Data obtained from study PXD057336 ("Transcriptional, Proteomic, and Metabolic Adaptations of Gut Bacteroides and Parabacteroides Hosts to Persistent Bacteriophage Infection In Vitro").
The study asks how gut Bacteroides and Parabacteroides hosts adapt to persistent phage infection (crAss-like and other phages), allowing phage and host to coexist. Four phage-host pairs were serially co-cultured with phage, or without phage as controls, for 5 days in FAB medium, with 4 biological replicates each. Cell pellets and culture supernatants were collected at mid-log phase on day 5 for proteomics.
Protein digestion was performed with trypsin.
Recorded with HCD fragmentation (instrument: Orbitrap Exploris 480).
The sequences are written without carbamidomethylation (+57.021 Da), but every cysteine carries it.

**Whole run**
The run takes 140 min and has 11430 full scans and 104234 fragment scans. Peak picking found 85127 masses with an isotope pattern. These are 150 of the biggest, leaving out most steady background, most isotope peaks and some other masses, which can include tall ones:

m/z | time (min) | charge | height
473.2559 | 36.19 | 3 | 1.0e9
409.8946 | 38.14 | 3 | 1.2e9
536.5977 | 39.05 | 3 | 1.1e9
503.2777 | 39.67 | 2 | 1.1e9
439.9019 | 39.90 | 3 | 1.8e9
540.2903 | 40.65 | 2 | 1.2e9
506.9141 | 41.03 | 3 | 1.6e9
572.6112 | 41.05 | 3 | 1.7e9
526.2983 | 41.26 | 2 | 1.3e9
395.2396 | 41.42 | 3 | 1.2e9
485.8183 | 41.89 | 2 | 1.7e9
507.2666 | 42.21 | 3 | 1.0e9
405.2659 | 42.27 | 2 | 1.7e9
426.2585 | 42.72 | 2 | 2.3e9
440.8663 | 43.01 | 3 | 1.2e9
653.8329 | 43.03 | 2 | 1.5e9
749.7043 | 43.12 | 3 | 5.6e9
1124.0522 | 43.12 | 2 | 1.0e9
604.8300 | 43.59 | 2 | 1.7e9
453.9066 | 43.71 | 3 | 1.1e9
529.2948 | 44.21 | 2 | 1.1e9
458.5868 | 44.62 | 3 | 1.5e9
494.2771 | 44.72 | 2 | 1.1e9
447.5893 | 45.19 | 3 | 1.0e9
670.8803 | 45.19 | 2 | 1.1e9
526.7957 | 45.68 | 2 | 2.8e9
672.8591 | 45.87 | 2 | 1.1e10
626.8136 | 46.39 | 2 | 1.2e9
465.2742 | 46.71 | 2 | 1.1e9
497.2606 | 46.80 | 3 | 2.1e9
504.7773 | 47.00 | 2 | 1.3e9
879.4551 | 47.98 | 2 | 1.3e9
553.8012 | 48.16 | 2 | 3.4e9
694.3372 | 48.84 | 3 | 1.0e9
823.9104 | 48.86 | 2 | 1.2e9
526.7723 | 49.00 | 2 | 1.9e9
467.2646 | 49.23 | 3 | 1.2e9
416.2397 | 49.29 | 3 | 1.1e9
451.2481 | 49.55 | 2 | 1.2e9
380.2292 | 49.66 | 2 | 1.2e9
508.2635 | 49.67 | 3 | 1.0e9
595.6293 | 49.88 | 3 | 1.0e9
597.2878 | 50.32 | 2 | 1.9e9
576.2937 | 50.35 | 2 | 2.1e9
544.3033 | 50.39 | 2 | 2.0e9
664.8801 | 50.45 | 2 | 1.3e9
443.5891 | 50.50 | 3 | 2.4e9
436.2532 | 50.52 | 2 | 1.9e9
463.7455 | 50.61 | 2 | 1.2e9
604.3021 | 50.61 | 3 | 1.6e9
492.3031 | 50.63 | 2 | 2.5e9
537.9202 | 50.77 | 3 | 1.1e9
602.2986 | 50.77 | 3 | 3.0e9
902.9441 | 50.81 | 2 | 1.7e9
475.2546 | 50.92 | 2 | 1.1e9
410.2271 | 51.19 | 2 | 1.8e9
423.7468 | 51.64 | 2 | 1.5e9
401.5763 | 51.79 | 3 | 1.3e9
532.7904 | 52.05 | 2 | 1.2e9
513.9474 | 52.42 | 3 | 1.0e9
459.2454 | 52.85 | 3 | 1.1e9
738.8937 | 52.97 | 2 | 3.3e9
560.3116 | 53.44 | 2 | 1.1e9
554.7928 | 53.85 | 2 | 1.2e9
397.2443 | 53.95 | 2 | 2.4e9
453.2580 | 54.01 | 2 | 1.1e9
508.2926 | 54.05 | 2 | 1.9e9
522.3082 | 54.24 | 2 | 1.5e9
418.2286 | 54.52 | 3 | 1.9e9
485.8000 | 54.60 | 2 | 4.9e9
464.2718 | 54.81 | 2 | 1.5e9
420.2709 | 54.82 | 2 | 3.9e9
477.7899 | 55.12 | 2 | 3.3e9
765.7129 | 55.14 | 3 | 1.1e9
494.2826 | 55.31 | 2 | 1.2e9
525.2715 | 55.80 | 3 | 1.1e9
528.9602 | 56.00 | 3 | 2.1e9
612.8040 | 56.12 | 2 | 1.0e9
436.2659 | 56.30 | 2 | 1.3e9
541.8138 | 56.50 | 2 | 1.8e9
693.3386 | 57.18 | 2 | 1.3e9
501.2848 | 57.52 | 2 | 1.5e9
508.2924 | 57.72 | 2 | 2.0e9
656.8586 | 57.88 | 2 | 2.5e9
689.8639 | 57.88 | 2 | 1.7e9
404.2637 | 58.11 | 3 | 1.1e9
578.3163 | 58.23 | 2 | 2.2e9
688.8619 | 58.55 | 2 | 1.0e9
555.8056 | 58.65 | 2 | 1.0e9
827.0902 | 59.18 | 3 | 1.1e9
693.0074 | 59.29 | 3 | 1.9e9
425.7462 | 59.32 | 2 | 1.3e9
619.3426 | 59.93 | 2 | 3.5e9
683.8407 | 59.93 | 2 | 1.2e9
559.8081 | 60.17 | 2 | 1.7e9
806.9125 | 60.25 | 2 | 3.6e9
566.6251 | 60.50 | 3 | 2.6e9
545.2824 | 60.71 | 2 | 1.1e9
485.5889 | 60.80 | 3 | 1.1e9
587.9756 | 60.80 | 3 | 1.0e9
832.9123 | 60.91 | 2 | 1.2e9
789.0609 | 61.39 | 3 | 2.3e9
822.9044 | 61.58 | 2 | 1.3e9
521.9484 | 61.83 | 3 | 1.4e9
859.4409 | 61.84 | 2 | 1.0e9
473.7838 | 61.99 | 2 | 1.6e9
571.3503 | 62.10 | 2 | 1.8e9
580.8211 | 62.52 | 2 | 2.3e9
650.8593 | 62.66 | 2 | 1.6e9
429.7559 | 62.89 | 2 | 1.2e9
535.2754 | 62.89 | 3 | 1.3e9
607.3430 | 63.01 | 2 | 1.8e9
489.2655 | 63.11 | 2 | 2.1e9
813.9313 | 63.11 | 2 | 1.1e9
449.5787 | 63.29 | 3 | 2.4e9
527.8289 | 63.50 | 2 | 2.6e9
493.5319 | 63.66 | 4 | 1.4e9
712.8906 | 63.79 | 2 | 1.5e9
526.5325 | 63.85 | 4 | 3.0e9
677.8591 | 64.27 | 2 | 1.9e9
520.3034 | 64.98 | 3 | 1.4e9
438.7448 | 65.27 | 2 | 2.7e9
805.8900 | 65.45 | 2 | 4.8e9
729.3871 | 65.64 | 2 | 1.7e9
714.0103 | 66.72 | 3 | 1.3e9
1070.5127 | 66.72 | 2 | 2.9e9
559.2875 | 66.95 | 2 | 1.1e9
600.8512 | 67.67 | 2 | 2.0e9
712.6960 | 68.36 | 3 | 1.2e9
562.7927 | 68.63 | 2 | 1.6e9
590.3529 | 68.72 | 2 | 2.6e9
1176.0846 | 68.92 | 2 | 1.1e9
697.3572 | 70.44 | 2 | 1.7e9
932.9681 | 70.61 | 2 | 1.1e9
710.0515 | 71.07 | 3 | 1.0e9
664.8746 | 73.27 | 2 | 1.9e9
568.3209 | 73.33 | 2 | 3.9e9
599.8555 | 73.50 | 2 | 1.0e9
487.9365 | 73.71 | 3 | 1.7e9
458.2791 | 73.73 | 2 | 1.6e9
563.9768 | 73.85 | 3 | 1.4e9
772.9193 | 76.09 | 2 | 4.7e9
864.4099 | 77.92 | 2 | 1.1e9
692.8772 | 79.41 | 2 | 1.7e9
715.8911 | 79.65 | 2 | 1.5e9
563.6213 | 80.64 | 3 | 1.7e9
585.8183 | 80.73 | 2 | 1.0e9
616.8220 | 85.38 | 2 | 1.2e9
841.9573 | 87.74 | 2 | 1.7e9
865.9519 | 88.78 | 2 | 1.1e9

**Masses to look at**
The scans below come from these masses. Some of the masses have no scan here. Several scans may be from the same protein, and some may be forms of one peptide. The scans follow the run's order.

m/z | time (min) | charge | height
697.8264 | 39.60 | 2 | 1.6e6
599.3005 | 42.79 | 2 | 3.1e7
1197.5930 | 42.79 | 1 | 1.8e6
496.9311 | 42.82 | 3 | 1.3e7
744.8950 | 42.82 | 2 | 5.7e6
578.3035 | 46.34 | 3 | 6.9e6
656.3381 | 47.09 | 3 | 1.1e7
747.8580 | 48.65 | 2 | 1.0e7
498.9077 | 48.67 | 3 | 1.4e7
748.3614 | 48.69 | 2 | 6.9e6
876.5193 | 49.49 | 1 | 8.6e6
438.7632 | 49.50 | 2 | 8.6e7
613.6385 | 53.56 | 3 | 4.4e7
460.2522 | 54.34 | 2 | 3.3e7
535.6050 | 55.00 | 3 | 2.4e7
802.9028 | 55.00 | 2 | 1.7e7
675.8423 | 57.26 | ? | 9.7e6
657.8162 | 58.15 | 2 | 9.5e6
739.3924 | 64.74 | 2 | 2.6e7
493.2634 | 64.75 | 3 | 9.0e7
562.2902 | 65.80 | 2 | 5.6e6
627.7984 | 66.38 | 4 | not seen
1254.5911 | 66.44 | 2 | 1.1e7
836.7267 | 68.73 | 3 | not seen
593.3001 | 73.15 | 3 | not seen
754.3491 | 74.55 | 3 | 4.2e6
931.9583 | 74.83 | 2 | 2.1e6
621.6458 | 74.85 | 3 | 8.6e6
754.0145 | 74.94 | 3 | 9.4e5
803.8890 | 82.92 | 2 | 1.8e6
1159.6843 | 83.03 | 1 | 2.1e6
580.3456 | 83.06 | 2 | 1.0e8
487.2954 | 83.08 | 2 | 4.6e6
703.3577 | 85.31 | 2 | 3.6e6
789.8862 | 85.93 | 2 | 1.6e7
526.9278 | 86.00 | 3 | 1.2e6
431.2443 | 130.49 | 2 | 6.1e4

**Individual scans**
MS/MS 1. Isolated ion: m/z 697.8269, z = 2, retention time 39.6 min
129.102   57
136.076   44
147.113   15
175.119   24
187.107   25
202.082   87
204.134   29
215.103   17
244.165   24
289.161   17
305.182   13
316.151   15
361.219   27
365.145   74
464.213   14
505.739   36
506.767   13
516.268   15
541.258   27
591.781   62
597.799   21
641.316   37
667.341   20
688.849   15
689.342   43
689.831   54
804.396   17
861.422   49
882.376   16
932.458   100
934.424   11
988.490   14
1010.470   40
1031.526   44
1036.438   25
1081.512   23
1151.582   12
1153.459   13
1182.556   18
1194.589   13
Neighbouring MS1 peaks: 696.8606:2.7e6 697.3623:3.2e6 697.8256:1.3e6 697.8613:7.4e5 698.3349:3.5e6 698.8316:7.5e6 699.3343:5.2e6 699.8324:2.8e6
Assignments: y1 147.113, y2 204.134, y10 1153.459, y1-H2O 129.102, y2-NH3 187.107
Top candidate: KINFEEEGEDGK
Confidence in the match: 90%
From: beta-fructofuranosidase (DWZ95_12460, A0A415N829, Bacteroides intestinalis)

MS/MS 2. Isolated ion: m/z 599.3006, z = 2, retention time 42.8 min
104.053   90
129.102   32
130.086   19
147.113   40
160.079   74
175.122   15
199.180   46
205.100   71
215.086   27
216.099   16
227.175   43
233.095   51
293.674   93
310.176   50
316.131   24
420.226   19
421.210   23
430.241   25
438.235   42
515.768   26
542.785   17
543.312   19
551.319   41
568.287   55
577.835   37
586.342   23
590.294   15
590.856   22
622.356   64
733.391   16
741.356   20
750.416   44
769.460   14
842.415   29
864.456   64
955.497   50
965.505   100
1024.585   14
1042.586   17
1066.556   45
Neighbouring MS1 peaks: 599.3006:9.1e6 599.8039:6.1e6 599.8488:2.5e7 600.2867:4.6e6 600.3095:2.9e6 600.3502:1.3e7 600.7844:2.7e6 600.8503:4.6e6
Assignments: y1 147.113, y2 310.176, y3 438.235, y4 551.319, y5 622.356, y6 750.416, y7 864.456, y8 965.505, y9 1066.556, b2 233.095, y1-H2O 129.102, y1-NH3 130.086, y3-H2O 420.226, y3-NH3 421.210, y6-NH3 733.391, b2-H2O 215.086, b3-H2O 316.131, a2 205.100, precursor-H2O++ 590.294, internal TN 216.099, imm M 104.053
Top candidate: MTTNQAIQYK
Confidence in the match: 99%
From: Redox-sensing transcriptional repressor Rex (rex, A0A414L2Q3, Bacteroides intestinalis)
Probable second peptide in the scan: IILTGDRPTGR/2 at m/z 599.85, with b2 227.175, y4 430.241, y5 586.342, b7 769.460, b10 1024.585

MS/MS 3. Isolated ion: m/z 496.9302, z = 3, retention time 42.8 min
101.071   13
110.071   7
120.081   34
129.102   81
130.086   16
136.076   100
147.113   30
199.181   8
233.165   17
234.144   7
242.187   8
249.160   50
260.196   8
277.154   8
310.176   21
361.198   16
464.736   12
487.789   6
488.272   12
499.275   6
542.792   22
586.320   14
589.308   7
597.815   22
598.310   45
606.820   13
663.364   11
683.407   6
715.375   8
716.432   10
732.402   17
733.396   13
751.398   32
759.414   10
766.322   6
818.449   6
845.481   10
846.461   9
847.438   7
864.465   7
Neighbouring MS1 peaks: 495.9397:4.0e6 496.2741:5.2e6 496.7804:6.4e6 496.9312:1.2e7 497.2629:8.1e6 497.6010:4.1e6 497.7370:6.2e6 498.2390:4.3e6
Assignments: y1 147.113, y2 260.196, y6 716.432, y9++ 499.275, y10++ 542.792, y11++ 606.820, y12++ 663.364, b2 277.154, y1-H2O 129.102, y1-NH3 130.086, y2-H2O 242.187, y11-H2O++ 597.815, y11-NH3++ 598.310, a2 249.160, imm Q 101.071, imm H 110.071, imm Y 136.076
Top candidate: YLQSSGHSQIQLK
Confidence in the match: 99%
From: HAD family hydrolase (DWX27_18820, A0A412P239, Bacteroides intestinalis)

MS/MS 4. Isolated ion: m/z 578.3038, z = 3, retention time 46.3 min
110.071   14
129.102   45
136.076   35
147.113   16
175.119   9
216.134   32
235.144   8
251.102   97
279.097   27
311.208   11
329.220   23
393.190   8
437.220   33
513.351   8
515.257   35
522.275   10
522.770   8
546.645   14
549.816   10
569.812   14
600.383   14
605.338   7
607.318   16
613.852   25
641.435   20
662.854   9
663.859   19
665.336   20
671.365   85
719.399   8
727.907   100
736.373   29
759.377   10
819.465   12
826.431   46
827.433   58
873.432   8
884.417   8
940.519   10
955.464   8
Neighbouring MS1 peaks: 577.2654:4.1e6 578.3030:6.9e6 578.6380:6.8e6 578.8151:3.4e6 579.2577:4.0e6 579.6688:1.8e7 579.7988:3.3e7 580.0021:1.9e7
Assignments: y1 147.113, y4 513.351, y5 600.383, y10++ 613.852, y11++ 671.365, y12++ 727.907, b2 279.097, y1-H2O 129.102, y10-NH3++ 605.338, y11-NH3++ 662.854, y12-NH3++ 719.399, a2 251.102, imm Y 136.076
Top candidate: DYIDQNREVSPLRK
Confidence in the match: 99%
From: Cytidylate kinase (cmk, A0AAQ0LKR5, Bacteroides intestinalis)

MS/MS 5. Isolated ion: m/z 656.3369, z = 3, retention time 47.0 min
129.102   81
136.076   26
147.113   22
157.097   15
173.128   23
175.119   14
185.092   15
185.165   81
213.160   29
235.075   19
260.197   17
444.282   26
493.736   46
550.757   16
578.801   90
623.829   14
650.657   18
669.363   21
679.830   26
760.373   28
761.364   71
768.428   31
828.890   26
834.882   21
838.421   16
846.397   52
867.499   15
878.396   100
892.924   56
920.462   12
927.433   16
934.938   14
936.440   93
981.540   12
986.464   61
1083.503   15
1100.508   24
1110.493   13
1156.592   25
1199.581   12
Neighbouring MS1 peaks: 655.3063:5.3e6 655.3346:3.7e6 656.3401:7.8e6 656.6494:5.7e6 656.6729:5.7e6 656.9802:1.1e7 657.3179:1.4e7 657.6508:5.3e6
Assignments: y1 175.119, y6 760.373, y8 986.464, y8++ 493.736, y9 1100.508, y9++ 550.757, y10 1199.581, y14++ 838.421, b5 669.363, b6 768.428, b7 867.499, b8 981.540, precursor-NH3+++ 650.657, imm Y 136.076
Top candidate: KYYTIVVNPEDNNNKR
Confidence in the match: 90%
From: beta-fructofuranosidase (DWZ95_12460, A0A415N829, Bacteroides intestinalis)

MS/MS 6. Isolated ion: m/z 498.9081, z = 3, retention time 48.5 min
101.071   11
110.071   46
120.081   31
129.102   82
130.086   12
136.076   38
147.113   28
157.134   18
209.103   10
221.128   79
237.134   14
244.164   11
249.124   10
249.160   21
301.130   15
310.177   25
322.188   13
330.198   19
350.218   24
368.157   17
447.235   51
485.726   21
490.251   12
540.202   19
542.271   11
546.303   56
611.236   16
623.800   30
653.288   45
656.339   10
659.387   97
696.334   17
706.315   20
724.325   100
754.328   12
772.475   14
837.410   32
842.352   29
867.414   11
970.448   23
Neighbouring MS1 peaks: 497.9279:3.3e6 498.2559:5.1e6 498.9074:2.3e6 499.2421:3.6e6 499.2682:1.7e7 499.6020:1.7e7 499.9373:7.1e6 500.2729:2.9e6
Assignments: y1 147.113, y8 842.352, y9 970.448, y9++ 485.726, y10++ 542.271, y11++ 623.800, b2 249.124, y1-H2O 129.102, y1-NH3 130.086, a2 221.128, imm F 120.081, imm Y 136.076
Top candidate: TFYLKGDTDGYSK
Confidence in the match: 90%
From: beta-fructofuranosidase (DWZ95_12460, A0A415N829, Bacteroides intestinalis)
Probable second peptide in the scan: IAHTDDAILVHYK/3 at m/z 499.27, with y2 310.177, b3 322.188, y3 447.235, y4 546.303, b6 653.288, y5 659.387, b7 724.325, y6 772.475, b8 837.410

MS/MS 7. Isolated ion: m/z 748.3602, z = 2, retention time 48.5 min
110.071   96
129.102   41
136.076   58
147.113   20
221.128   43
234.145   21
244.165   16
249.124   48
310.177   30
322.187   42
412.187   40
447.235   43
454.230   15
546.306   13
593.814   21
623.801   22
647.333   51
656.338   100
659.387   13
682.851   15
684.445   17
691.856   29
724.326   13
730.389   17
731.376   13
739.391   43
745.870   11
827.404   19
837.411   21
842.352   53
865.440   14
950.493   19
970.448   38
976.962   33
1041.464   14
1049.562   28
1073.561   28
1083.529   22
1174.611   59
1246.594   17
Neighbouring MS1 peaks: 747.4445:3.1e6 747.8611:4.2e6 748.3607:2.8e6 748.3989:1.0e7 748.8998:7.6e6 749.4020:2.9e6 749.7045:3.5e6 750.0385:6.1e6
Assignments: y1 147.113, y2 234.145, y4 454.230, y8 842.352, y9 970.448, y10 1083.529, y11 1246.594, y11++ 623.801, b2 249.124, b3 412.187, y1-H2O 129.102, a2 221.128, imm Y 136.076
Top candidate: TFYLKGDTDGYSK via the M+1 peak
Confidence in the match: 99%
From: beta-fructofuranosidase (DWZ95_12460, A0A415N829, Bacteroides intestinalis)

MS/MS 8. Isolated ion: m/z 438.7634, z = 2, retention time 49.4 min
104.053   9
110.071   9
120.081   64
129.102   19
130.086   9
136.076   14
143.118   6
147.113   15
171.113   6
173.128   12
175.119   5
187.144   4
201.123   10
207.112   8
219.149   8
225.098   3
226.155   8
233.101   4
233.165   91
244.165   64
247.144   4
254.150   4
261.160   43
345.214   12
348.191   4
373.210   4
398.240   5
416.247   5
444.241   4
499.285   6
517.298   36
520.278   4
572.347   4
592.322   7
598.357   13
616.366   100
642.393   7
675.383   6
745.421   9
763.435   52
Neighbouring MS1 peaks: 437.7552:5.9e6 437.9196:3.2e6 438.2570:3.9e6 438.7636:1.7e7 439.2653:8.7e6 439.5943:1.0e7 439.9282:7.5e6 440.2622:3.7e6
Assignments: y1 147.113, y2 244.165, y3 345.214, y4 416.247, y5 517.298, y6 616.366, y7 763.435, b2 261.160, y1-H2O 129.102, y1-NH3 130.086, y2-H2O 226.155, y4-H2O 398.240, y5-H2O 499.285, y6-H2O 598.357, y7-H2O 745.421, a2 233.165, internal VT-CO 173.128, internal VT 201.123, internal FV-CO 219.149, internal FV 247.144, internal FVT 348.191, internal VTAT 373.210, imm F 120.081
Top candidate: IFVTATPK
Confidence in the match: 99%
From: Cytidylate kinase (cmk, A0AAQ0LKR5, Bacteroides intestinalis)

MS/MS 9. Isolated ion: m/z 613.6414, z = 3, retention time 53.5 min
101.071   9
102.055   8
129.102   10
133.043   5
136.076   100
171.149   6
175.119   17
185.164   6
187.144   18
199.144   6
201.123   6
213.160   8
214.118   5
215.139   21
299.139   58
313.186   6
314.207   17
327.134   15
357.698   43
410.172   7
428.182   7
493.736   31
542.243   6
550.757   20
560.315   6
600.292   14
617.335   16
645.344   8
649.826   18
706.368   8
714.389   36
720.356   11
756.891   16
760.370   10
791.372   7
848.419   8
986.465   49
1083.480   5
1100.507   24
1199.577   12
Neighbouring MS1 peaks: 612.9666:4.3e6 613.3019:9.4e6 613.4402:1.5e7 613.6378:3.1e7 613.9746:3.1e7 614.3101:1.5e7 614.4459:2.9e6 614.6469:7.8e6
Relative to scan 5, the neutral mass is about 128.09 Da lighter. Shared peaks include scan 5's y1, y6, y8, y8++, y9, y9++ and y10.
Assignments: y1 175.119, y5 645.344, y6 760.370, y8 986.465, y8++ 493.736, y9 1100.507, y9++ 550.757, y10 1199.577, y10++ 600.292, y11++ 649.826, y12++ 706.368, y13++ 756.891, b2 327.134, b3 428.182, y9-NH3 1083.480, y9-NH3++ 542.243, b3-H2O 410.172, a2 299.139, internal VV-CO 171.149, internal IV-CO 185.164, internal TI-CO 187.144, internal VV 199.144, internal IV 213.160, internal VN 214.118, internal TI 215.139, internal VVN 313.186, internal TIV 314.207, imm E 102.055, imm Y 136.076
Top candidate: YYTIVVNPEDNNNKR
Confidence in the match: 99%
From: beta-fructofuranosidase (DWZ95_12460, A0A415N829, Bacteroides intestinalis)

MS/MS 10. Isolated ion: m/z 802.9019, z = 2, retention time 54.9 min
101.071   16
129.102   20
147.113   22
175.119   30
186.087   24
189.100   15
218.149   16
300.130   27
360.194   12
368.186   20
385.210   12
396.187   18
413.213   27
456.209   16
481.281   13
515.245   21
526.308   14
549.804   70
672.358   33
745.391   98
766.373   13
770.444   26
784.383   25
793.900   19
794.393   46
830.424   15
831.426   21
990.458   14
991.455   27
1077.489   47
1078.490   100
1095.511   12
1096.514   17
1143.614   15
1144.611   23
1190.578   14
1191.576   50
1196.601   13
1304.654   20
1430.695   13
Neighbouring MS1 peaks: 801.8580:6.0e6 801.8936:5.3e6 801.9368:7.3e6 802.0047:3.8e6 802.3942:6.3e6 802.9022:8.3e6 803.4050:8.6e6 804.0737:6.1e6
Assignments: y1 175.119, y9++ 549.804, y12++ 745.391, b12 1430.695, y10-NH3 1196.601, precursor-H2O++ 793.900, precursor-NH3++ 794.393, imm Q 101.071
Top candidate: DYIDQNREVSPLR
Confidence in the match: 90%
From: Cytidylate kinase (cmk, A0AAQ0LKR5, Bacteroides intestinalis)

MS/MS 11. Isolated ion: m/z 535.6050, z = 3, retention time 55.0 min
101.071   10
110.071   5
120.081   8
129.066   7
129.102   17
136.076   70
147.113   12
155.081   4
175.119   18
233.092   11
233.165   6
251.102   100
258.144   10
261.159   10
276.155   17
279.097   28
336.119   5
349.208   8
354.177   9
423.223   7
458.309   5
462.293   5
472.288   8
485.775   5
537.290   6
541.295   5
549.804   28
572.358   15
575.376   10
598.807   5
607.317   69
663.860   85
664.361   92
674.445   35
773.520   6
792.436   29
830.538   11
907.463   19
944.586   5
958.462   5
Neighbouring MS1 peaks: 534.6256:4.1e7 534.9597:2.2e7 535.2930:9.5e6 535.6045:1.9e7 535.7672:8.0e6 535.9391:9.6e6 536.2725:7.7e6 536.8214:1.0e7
Compared with scan 4, this peptide measures about 128.10 Da lighter. Recurring here: scan 4's b2. Shifted by that mass, divided by the ion's charge: scan 4's y5 to 472.288 (y4 here), y10++ to 549.804 (y9++ here), y11++ to 607.317 (y10++ here), y12++ to 663.860 (y11++ here).
Assignments: y1 175.119, y4 472.288, y8++ 485.775, y9++ 549.804, y10++ 607.317, y11++ 663.860, b2 279.097, y9-NH3++ 541.295, y10-NH3++ 598.807, a2 251.102, imm Q 101.071, imm Y 136.076, y11++ 13C 664.361
Top candidate: DYIDQNREVSPLR
Confidence in the match: 99%
From: Cytidylate kinase (cmk, A0AAQ0LKR5, Bacteroides intestinalis)

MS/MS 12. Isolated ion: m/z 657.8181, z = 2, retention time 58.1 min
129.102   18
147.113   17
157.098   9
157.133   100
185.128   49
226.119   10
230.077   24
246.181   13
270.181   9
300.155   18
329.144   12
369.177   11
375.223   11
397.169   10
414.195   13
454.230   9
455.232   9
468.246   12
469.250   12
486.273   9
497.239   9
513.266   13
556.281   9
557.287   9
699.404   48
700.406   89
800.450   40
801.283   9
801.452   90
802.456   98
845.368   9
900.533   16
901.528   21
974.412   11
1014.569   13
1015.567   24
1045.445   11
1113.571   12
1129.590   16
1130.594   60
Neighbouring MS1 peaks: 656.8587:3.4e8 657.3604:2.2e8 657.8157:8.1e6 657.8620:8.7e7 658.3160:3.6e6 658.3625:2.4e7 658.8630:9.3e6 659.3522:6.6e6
Assignments: y1 147.113, y7 845.368, y8 974.412, y9 1045.445, b2 157.098, b3 270.181, a2 129.102
Top candidate: GVLAEYTSTDMK
Confidence in the match: 90%
From: beta-fructofuranosidase (DWZ95_12460, A0A415N829, Bacteroides intestinalis)
Probable second peptide in the scan: ALDNVTPQVEVK/2 at m/z 656.86, with b2 185.128, y2 246.181, b3 300.155, y3 375.223, b4 414.195, b5 513.266, y6 699.404, y7 800.450

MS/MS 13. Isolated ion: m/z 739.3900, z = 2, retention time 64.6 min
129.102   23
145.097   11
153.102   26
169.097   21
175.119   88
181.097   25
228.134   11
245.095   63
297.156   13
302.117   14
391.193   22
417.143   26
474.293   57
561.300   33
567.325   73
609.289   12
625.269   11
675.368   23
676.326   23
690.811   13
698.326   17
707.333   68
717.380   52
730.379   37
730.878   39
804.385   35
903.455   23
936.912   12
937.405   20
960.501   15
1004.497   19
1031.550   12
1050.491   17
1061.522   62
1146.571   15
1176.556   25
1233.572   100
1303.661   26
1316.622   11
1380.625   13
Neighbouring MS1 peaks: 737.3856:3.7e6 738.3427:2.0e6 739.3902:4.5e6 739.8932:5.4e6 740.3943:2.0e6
Assignments: y1 175.119, y8++ 474.293, y10++ 567.325, b13 1303.661, a2 145.097, precursor-NH3++ 730.878
Top candidate: TAGDADRFGISLVR
Confidence in the match: 90%
From: beta-fructofuranosidase (DWZ95_12460, A0A415N829, Bacteroides intestinalis)

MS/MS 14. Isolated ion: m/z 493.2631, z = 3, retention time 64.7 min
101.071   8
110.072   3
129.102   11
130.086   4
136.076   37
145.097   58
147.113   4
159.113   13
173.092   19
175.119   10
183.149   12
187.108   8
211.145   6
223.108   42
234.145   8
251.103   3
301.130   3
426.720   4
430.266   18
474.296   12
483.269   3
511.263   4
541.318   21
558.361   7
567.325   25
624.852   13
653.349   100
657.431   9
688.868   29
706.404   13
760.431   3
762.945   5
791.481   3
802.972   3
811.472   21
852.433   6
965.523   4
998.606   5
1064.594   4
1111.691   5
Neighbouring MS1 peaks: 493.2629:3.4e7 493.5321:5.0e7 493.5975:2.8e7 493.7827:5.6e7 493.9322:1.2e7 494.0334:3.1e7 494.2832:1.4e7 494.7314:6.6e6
Assignments: y1 175.119, y7 791.481, y10++ 567.325, y12++ 653.349, y13++ 688.868, b2 173.092, a2 145.097
Top candidate: TAGDADRFGISLVR
Confidence in the match: 90%
From: beta-fructofuranosidase (DWZ95_12460, A0A415N829, Bacteroides intestinalis)
Probable second peptide in the scan: VSYPIYHINNIVKPVSK/4 at m/z 493.53, with y1 147.113, b2 187.108, y2 234.145, y4 430.266, y5 558.361, y6 657.431, y9 998.606

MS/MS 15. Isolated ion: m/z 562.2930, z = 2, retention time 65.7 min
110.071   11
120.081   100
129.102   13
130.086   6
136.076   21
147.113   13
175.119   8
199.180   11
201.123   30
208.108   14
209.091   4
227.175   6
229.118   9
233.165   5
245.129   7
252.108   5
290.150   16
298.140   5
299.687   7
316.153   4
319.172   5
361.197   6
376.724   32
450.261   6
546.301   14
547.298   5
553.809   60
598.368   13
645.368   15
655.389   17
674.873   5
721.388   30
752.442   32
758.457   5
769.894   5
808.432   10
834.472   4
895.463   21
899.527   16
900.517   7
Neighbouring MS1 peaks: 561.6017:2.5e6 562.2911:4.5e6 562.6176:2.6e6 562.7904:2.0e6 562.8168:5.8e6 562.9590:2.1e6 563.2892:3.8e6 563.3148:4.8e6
Assignments: y1 175.119, y3 319.172, y5 546.301, y6 645.368, y7 808.432, y8 895.463, b2 229.118, b3 316.153, b3-H2O 298.140, a2 201.123, imm Y 136.076
Top candidate: DLSYVNISGR
Confidence in the match: 99%
From: Redox-sensing transcriptional repressor Rex (rex, A0A414L2Q3, Bacteroides intestinalis)

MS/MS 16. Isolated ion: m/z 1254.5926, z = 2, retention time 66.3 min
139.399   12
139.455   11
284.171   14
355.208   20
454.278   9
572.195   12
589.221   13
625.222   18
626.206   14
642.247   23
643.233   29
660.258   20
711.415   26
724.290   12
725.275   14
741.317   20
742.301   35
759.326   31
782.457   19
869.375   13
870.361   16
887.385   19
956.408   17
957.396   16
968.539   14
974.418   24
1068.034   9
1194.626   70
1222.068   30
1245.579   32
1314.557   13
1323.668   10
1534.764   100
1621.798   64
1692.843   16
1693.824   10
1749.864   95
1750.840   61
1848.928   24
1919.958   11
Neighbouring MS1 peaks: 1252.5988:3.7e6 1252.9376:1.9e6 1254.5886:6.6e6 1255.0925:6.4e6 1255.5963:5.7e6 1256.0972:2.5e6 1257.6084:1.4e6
Assignments: y2 284.171, y3 355.208, y4 454.278, y7 711.415, y8 782.457, y9 968.539, y11 1194.626, y12 1323.668, y14 1534.764, y15 1621.798, y16 1692.843, y17 1749.864, y18 1848.928, y19 1919.958, y21++ 1068.034, b6 589.221, b7 660.258, b8 759.326, b10 887.385, b11 974.418, b14 1314.557, b6-NH3 572.195, b7-H2O 642.247, b7-NH3 643.233, b8-H2O 741.317, b8-NH3 742.301, b10-H2O 869.375, b10-NH3 870.361, b11-H2O 956.408, b11-NH3 957.396, precursor-H2O++ 1245.579
Top candidate: SGNDNTAVGASPNEPEWAGSLVAHK
Confidence in the match: 99%
From: beta-fructofuranosidase (DWZ95_12460, A0A415N829, Bacteroides intestinalis)

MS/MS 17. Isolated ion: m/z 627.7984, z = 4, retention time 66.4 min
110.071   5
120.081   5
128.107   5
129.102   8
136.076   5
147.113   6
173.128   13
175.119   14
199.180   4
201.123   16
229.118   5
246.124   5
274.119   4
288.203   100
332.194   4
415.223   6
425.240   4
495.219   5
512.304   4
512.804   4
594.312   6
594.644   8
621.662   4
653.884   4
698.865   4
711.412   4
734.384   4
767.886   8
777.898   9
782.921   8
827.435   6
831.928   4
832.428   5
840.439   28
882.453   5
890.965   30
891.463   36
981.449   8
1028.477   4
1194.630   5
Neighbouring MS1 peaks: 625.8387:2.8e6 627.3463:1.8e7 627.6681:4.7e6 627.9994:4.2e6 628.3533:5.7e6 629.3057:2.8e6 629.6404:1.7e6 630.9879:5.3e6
Assignments: y1 147.113, y7 711.412, y11 1194.630, y14++ 767.886, y1-H2O 129.102, imm H 110.071
Top candidate: SGNDNTAVGASPNEPEWAGSLVAHK
Confidence in the match: 60%
Competing matches: something else (40%)
From: beta-fructofuranosidase (DWZ95_12460, A0A415N829, Bacteroides intestinalis), if the peptide is right

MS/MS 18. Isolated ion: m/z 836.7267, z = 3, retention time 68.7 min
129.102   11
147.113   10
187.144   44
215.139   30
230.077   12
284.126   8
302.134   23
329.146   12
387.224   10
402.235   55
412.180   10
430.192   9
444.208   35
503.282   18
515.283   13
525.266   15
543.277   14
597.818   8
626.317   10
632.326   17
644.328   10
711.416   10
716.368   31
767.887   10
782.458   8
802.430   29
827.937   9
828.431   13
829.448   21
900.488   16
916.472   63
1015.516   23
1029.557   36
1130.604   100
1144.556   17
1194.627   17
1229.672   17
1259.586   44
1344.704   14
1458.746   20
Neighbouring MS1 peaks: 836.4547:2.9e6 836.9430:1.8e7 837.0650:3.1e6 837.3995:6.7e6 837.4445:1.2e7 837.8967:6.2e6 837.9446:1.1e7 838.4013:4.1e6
Same neutral mass as scan 16, in a different charge state, but 2 min later. Recurring here: that scan's y7, y8 and y11.
Assignments: y1 147.113, y7 711.416, y8 782.458, y11 1194.627, y11++ 597.818, y14++ 767.887, y1-H2O 129.102
Top candidate: SGNDNTAVGASPNEPEWAGSLVAHK
Confidence in the match: 60%
Competing matches: something else (40%)
From: beta-fructofuranosidase (DWZ95_12460, A0A415N829, Bacteroides intestinalis), if the peptide is right
Probable second peptide in the scan: VSDIDEDAINAEINR/2 at m/z 837.39, with b3 302.134, y6 716.368, y7 829.448, y8 900.488, y9 1015.516, y10 1144.556, y11 1259.586

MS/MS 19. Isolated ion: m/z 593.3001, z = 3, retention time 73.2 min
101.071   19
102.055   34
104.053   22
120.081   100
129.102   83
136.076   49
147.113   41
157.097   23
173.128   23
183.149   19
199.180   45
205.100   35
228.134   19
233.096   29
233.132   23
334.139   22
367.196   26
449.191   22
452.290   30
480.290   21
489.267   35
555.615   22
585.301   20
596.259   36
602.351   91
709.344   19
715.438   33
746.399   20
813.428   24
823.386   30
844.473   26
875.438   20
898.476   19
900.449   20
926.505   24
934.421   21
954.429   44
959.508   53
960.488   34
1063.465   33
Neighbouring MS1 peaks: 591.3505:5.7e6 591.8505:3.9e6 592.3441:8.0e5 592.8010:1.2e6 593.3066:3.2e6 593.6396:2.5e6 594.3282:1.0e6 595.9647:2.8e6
Assignments: y1 147.113, y4 489.267, y5 602.351, y6 715.438, y7 844.473, y8 959.508, b6 585.301, b9 934.421, b10 1063.465, y1-H2O 129.102, b3-H2O++ 120.081, imm Q 101.071, imm E 102.055
Top candidate: AKGQEASFDEILENVK
Confidence in the match: 90%
From: Cytidylate kinase (cmk, A0AAQ0LKR5, Bacteroides intestinalis)

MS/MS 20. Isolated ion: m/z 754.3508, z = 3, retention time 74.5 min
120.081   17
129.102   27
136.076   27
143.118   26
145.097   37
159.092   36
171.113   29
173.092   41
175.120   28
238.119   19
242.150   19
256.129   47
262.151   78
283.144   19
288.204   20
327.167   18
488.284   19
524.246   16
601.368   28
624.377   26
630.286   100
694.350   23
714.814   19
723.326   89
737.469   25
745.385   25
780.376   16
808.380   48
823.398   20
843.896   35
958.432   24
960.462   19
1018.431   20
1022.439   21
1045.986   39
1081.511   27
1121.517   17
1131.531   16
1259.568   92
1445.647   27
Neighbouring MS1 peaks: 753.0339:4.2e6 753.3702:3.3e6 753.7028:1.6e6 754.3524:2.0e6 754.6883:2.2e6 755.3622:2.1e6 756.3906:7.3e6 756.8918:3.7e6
Assignments: y1 175.120, y2 262.151, y6 694.350, y7 823.398, y8 960.462, y9++ 524.246, y11 1259.568, y11++ 630.286, y12 1445.647, y12++ 723.326, y14++ 808.380, y15++ 843.896, y17++ 958.432, b2 173.092, y12-NH3++ 714.814, b3-H2O 256.129, b4-H2O 327.167, a2 145.097, internal GI-CO 143.118, internal GI 171.113, internal AGI 242.150, imm F 120.081, imm W 159.092
Top candidate: ATTANDAGIWPDSHEGFLDSR via the M+1 peak
Confidence in the match: 99%
From: beta-fructofuranosidase (DWZ95_12460, A0A415N829, Bacteroides intestinalis)

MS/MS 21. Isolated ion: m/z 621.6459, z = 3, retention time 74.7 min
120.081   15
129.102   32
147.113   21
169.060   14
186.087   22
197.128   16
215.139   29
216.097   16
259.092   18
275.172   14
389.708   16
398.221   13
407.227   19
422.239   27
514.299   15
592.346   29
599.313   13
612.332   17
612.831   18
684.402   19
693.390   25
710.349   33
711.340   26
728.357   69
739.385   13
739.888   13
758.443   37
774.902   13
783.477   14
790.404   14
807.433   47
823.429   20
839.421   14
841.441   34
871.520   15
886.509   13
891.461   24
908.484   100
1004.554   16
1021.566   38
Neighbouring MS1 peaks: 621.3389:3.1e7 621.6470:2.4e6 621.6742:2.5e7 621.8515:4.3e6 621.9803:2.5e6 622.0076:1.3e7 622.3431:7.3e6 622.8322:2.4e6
Assignments: y7 886.509, y12++ 739.385, y13++ 774.902, y14++ 839.421, b2 186.087, b2-NH3 169.060, imm F 120.081, y12++ 13C 739.888
Top candidate: GQEASFDEILENVKQR
Confidence in the match: 90%
From: Cytidylate kinase (cmk, A0AAQ0LKR5, Bacteroides intestinalis)
Probable second peptide in the scan: ELKDQNILTNTGLFQK/3 at m/z 621.34, with y1 147.113, y2 275.172, y3 422.239, y5 592.346, y6 693.390, b6 728.357, y7 807.433, b7 841.441, y8 908.484, y9 1021.566

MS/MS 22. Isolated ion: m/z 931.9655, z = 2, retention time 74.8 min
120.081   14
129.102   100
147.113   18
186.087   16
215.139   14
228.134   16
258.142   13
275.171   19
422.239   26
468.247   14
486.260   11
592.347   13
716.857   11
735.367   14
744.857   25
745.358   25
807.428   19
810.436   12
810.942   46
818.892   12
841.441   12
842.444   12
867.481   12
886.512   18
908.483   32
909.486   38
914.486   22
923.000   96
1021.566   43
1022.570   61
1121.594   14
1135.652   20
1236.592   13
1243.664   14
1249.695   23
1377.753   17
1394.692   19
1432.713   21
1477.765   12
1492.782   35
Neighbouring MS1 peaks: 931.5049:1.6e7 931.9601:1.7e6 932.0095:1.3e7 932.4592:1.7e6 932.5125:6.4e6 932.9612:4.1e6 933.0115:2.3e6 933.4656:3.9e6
Assignments: y7 886.512, y10 1243.664, y12 1477.765, b2 186.087, imm F 120.081
Top candidate: GQEASFDEILENVKQR
Confidence in the match: 90%
From: Cytidylate kinase (cmk, A0AAQ0LKR5, Bacteroides intestinalis)
Probable second peptide in the scan: ELKDQNILTNTGLFQK/2 at m/z 931.50, with y1 147.113, y2 275.171, y3 422.239, y5 592.347, b7 841.441, y8 908.483, y9 1021.566

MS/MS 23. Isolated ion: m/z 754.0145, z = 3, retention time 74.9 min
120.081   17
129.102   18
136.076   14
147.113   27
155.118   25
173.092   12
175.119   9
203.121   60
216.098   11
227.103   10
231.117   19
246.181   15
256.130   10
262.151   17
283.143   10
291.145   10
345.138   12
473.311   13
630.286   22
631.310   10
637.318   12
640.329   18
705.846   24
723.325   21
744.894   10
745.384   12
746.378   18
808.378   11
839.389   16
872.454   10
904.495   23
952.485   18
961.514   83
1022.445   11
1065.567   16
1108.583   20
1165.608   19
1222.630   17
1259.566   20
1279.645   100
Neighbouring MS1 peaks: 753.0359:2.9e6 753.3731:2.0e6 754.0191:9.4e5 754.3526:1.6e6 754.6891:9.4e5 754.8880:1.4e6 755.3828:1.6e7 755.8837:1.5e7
Assignments: y1 175.119, y2 262.151, y11 1259.566, y11++ 630.286, y12++ 723.325, y14++ 808.378, b2 173.092, b3-H2O 256.130, imm F 120.081
Top candidate: ATTANDAGIWPDSHEGFLDSR
Confidence in the match: 90%
From: beta-fructofuranosidase (DWZ95_12460, A0A415N829, Bacteroides intestinalis)

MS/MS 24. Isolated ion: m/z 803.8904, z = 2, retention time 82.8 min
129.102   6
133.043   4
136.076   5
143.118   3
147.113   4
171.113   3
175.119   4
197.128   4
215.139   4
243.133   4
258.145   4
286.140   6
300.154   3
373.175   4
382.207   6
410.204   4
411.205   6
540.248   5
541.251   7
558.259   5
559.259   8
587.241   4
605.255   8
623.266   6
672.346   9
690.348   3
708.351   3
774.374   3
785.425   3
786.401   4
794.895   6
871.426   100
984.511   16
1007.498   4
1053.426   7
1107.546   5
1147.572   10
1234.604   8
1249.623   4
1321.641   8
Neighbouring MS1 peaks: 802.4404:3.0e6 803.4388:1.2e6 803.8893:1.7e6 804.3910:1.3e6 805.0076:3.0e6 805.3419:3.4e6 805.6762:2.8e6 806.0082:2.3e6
Assignments: y1 175.119, y7 774.374, y8 871.426, y9 984.511, y10 1147.572, y11 1234.604, y12 1321.641, b3 286.140, b4 373.175, b6 623.266, b6-H2O 605.255, a3 258.145, internal GL-CO 143.118, internal GL 171.113, internal EL-CO 215.139, internal EL 243.133, internal LEG 300.154, internal IPGN 382.207, imm Y 136.076
Top candidate: DGLSSYIPGNELEGR
Confidence in the match: 99%
From: Beta-galactosidase (lacZ_11, A0A6N2WHW8, Bacteroides intestinalis)

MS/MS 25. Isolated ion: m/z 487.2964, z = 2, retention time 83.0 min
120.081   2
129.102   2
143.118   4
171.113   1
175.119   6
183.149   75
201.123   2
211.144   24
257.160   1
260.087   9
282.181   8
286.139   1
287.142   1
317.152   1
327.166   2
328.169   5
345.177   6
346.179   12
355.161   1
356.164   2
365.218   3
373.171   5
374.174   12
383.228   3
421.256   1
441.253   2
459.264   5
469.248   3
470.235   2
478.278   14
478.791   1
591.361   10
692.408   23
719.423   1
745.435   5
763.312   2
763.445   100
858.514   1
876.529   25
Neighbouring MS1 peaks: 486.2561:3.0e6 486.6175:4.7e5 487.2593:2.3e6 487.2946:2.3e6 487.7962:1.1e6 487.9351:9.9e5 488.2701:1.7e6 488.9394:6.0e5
Assignments: y1 175.119, y3 421.256, y4 478.278, y5 591.361, y6 692.408, y7 763.445, y8 876.529, b2 211.144, b3 282.181, b4 383.228, y2-NH3 257.160, y7-H2O 745.435, y8-H2O 858.514, b4-H2O 365.218, a2 183.149, internal LG-CO 143.118, internal LG 171.113, imm F 120.081
Top candidate: PIATLGFVR
Confidence in the match: 99%
From: Cytidylate kinase (cmk, A0AAQ0LKR5, Bacteroides intestinalis)

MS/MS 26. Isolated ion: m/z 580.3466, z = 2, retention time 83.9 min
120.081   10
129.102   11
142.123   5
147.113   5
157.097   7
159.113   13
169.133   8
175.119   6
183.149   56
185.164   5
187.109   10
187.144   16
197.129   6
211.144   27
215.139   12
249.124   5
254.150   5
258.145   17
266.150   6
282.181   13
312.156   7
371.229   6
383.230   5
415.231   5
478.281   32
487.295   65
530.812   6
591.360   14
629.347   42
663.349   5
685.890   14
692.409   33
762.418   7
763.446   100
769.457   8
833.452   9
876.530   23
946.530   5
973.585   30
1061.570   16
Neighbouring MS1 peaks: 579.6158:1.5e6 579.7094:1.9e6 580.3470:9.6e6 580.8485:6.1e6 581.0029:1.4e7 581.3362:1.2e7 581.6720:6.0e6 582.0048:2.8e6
Relative to scan 25, the neutral mass is about 186.10 Da heavier. The two peak together, so the shorter may have broken off the longer in the ion source. Recurring here: scan 25's y1, y4, y5, y6, y7 and y8.
Assignments: y1 175.119, y4 478.281, y5 591.360, y6 692.409, y7 763.446, y8 876.530, y9 973.585, y9++ 487.295, y10++ 530.812, b2 187.109, b3-H2O 266.150, a2 159.113, internal PI-CO 183.149, internal PI 211.144, internal PIA 282.181, internal PIAT 383.230, imm F 120.081
Top candidate: VSPIATLGFVR
Confidence in the match: 99%
From: Cytidylate kinase (cmk, A0AAQ0LKR5, Bacteroides intestinalis)
Probable second peptide in the scan: ITGVIPVDLAVEQMKK/3 at m/z 581.00, with y1 147.113, b2 215.139, b4 371.229, y5 663.349, y6 762.418, y7 833.452, y9 1061.570

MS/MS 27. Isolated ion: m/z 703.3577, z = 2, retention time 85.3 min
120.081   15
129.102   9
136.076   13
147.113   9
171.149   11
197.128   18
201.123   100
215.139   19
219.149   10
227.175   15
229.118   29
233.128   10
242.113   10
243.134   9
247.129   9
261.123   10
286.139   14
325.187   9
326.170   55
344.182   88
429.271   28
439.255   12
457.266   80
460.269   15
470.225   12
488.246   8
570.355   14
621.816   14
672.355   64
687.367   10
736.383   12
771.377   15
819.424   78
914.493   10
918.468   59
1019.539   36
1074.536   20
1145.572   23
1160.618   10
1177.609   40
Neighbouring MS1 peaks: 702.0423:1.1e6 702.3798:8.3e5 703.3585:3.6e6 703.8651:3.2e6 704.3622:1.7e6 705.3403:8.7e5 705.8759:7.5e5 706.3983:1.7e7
Assignments: y1 147.113, y6 672.355, y7 819.424, y9 1019.539, y11 1177.609, b2 229.118, b3 286.139, y1-H2O 129.102, b5-H2O 470.225, a2 201.123, internal EL-CO 215.139, internal EL 243.134, imm F 120.081
Top candidate: DIGTTVFPDAELK
Confidence in the match: 90%
From: Cytidylate kinase (cmk, A0AAQ0LKR5, Bacteroides intestinalis)
Probable second peptide in the scan: YPAGVFFTSNFR/2 at m/z 703.35, with b2 261.123, b5 488.246, y6 771.377, y9 1074.536, y10 1145.572

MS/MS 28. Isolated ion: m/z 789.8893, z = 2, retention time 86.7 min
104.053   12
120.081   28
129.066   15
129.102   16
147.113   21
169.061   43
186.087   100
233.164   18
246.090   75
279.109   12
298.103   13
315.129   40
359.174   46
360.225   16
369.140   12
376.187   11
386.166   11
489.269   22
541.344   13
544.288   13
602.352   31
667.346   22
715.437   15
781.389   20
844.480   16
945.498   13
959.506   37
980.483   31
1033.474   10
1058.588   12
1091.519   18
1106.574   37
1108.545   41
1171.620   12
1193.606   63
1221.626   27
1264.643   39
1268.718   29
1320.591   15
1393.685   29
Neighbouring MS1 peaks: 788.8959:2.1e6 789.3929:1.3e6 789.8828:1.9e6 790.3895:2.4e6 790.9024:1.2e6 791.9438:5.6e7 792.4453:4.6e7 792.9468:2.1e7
Relative to scan 19, this peptide measures about 199.11 Da lighter. Recurring here: that scan's y1, y4, y5, y6, y7 and y8.
Assignments: y1 147.113, y3 360.225, y4 489.269, y5 602.352, y6 715.437, y7 844.480, y8 959.506, y9 1106.574, y10 1193.606, y11 1264.643, y12 1393.685, b2 186.087, b3 315.129, b4 386.166, y1-H2O 129.102, b2-NH3 169.061, b3-NH3 298.103, b4-NH3 369.140, imm F 120.081
Top candidate: GQEASFDEILENVK
Confidence in the match: 99%
From: Cytidylate kinase (cmk, A0AAQ0LKR5, Bacteroides intestinalis)

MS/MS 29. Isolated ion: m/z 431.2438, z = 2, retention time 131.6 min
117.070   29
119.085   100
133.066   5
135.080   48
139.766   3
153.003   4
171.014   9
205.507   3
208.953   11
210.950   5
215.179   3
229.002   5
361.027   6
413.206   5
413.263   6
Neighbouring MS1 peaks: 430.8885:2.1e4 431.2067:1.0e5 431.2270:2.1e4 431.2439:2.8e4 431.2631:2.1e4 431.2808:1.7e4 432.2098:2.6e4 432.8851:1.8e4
Assignments: b3 413.263
Top candidate: QRKTLSE
Confidence in the match: 60%
Competing matches: something else (40%)
From: HlyD family efflux transporter periplasmic adaptor subunit (ERS852380_04153, A0A174LF80, Parabacteroides distasonis), if the peptide is right

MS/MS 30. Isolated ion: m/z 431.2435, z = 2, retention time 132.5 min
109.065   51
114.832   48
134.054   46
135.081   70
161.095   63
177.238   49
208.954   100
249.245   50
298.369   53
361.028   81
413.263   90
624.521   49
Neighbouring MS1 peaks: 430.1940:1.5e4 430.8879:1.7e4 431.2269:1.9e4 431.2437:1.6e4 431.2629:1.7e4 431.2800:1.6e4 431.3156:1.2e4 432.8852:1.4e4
Assignments: b3 413.263
Top candidate: QRKTLSE
Confidence in the match: 60%
Competing matches: something else (40%)
From: HlyD family efflux transporter periplasmic adaptor subunit (ERS852380_04153, A0A174LF80, Parabacteroides distasonis), if the peptide is right

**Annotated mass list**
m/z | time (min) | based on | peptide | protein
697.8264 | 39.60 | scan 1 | KINFEEEGEDGK | beta-fructofuranosidase (A0A415N829)
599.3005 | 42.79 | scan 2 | MTTNQAIQYK | rex
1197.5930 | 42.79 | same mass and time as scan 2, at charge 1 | MTTNQAIQYK | rex
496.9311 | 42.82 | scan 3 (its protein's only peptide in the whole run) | YLQSSGHSQIQLK | HAD family hydrolase (A0A412P239) (rests on one peptide)
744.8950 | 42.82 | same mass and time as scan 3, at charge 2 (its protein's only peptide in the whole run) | YLQSSGHSQIQLK | HAD family hydrolase (A0A412P239) (rests on one peptide)
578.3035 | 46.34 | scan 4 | DYIDQNREVSPLRK | cmk
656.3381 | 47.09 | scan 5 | KYYTIVVNPEDNNNKR | beta-fructofuranosidase (A0A415N829)
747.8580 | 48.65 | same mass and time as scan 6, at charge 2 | TFYLKGDTDGYSK | beta-fructofuranosidase (A0A415N829)
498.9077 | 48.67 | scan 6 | TFYLKGDTDGYSK | beta-fructofuranosidase (A0A415N829)
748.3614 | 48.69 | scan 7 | TFYLKGDTDGYSK via the M+1 peak | beta-fructofuranosidase (A0A415N829)
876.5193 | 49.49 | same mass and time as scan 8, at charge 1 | IFVTATPK | cmk
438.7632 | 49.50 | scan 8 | IFVTATPK | cmk
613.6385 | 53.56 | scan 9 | YYTIVVNPEDNNNKR | beta-fructofuranosidase (A0A415N829)
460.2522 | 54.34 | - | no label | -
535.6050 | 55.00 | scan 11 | DYIDQNREVSPLR | cmk
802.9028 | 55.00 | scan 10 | DYIDQNREVSPLR | cmk
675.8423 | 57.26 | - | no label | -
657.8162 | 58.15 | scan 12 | GVLAEYTSTDMK | beta-fructofuranosidase (A0A415N829)
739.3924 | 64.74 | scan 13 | TAGDADRFGISLVR | beta-fructofuranosidase (A0A415N829)
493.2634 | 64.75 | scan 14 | TAGDADRFGISLVR | beta-fructofuranosidase (A0A415N829)
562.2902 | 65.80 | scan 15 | DLSYVNISGR | rex
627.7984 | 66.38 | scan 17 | SGNDNTAVGASPNEPEWAGSLVAHK (uncertain) | beta-fructofuranosidase (A0A415N829), if the peptide is right
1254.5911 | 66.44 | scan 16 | SGNDNTAVGASPNEPEWAGSLVAHK | beta-fructofuranosidase (A0A415N829)
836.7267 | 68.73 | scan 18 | SGNDNTAVGASPNEPEWAGSLVAHK (uncertain) | beta-fructofuranosidase (A0A415N829), if the peptide is right
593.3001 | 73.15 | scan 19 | AKGQEASFDEILENVK | cmk
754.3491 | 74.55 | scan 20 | ATTANDAGIWPDSHEGFLDSR via the M+1 peak | beta-fructofuranosidase (A0A415N829)
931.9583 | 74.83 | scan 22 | GQEASFDEILENVKQR | cmk
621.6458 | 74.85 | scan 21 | GQEASFDEILENVKQR | cmk
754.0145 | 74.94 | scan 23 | ATTANDAGIWPDSHEGFLDSR | beta-fructofuranosidase (A0A415N829)
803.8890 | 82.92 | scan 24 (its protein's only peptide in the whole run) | DGLSSYIPGNELEGR | Beta-galactosidase (A0A6N2WHW8) (rests on one peptide)
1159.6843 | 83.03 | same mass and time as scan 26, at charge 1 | VSPIATLGFVR | cmk
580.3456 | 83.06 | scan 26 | VSPIATLGFVR | cmk
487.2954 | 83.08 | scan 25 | PIATLGFVR | cmk
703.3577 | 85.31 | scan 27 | DIGTTVFPDAELK | cmk
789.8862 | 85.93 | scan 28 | GQEASFDEILENVK | cmk
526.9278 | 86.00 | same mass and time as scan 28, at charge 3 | GQEASFDEILENVK | cmk
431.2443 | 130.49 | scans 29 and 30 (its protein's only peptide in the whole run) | QRKTLSE (uncertain) | HlyD family efflux transporter periplasmic adaptor subunit (A0A174LF80), if the peptide is right (rests on one peptide)

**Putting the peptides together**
- Scans 1, 5, 6, 7, 9, 12, 13, 14, 16, 20 and 23: 8 peptides of beta-fructofuranosidase (DWZ95_12460, A0A415N829, Bacteroides intestinalis). These scans cover residues 173-185, 213-224, 280-300, 324-348, 416-429 and 435-462 of its 533 residues. Scans 17 and 18 may belong here too.
- Scans 2 and 15: 2 peptides of Redox-sensing transcriptional repressor Rex (rex, A0A414L2Q3, Bacteroides intestinalis). These scans cover residues 4-13 and 63-72 of its 223 residues.
- Scans 4, 8, 10, 11, 19, 21, 22, 25, 26, 27 and 28: 9 peptides of Cytidylate kinase (cmk, A0AAQ0LKR5, Bacteroides intestinalis). These scans cover residues 103-113, 135-155 and 167-198 of its 229 residues.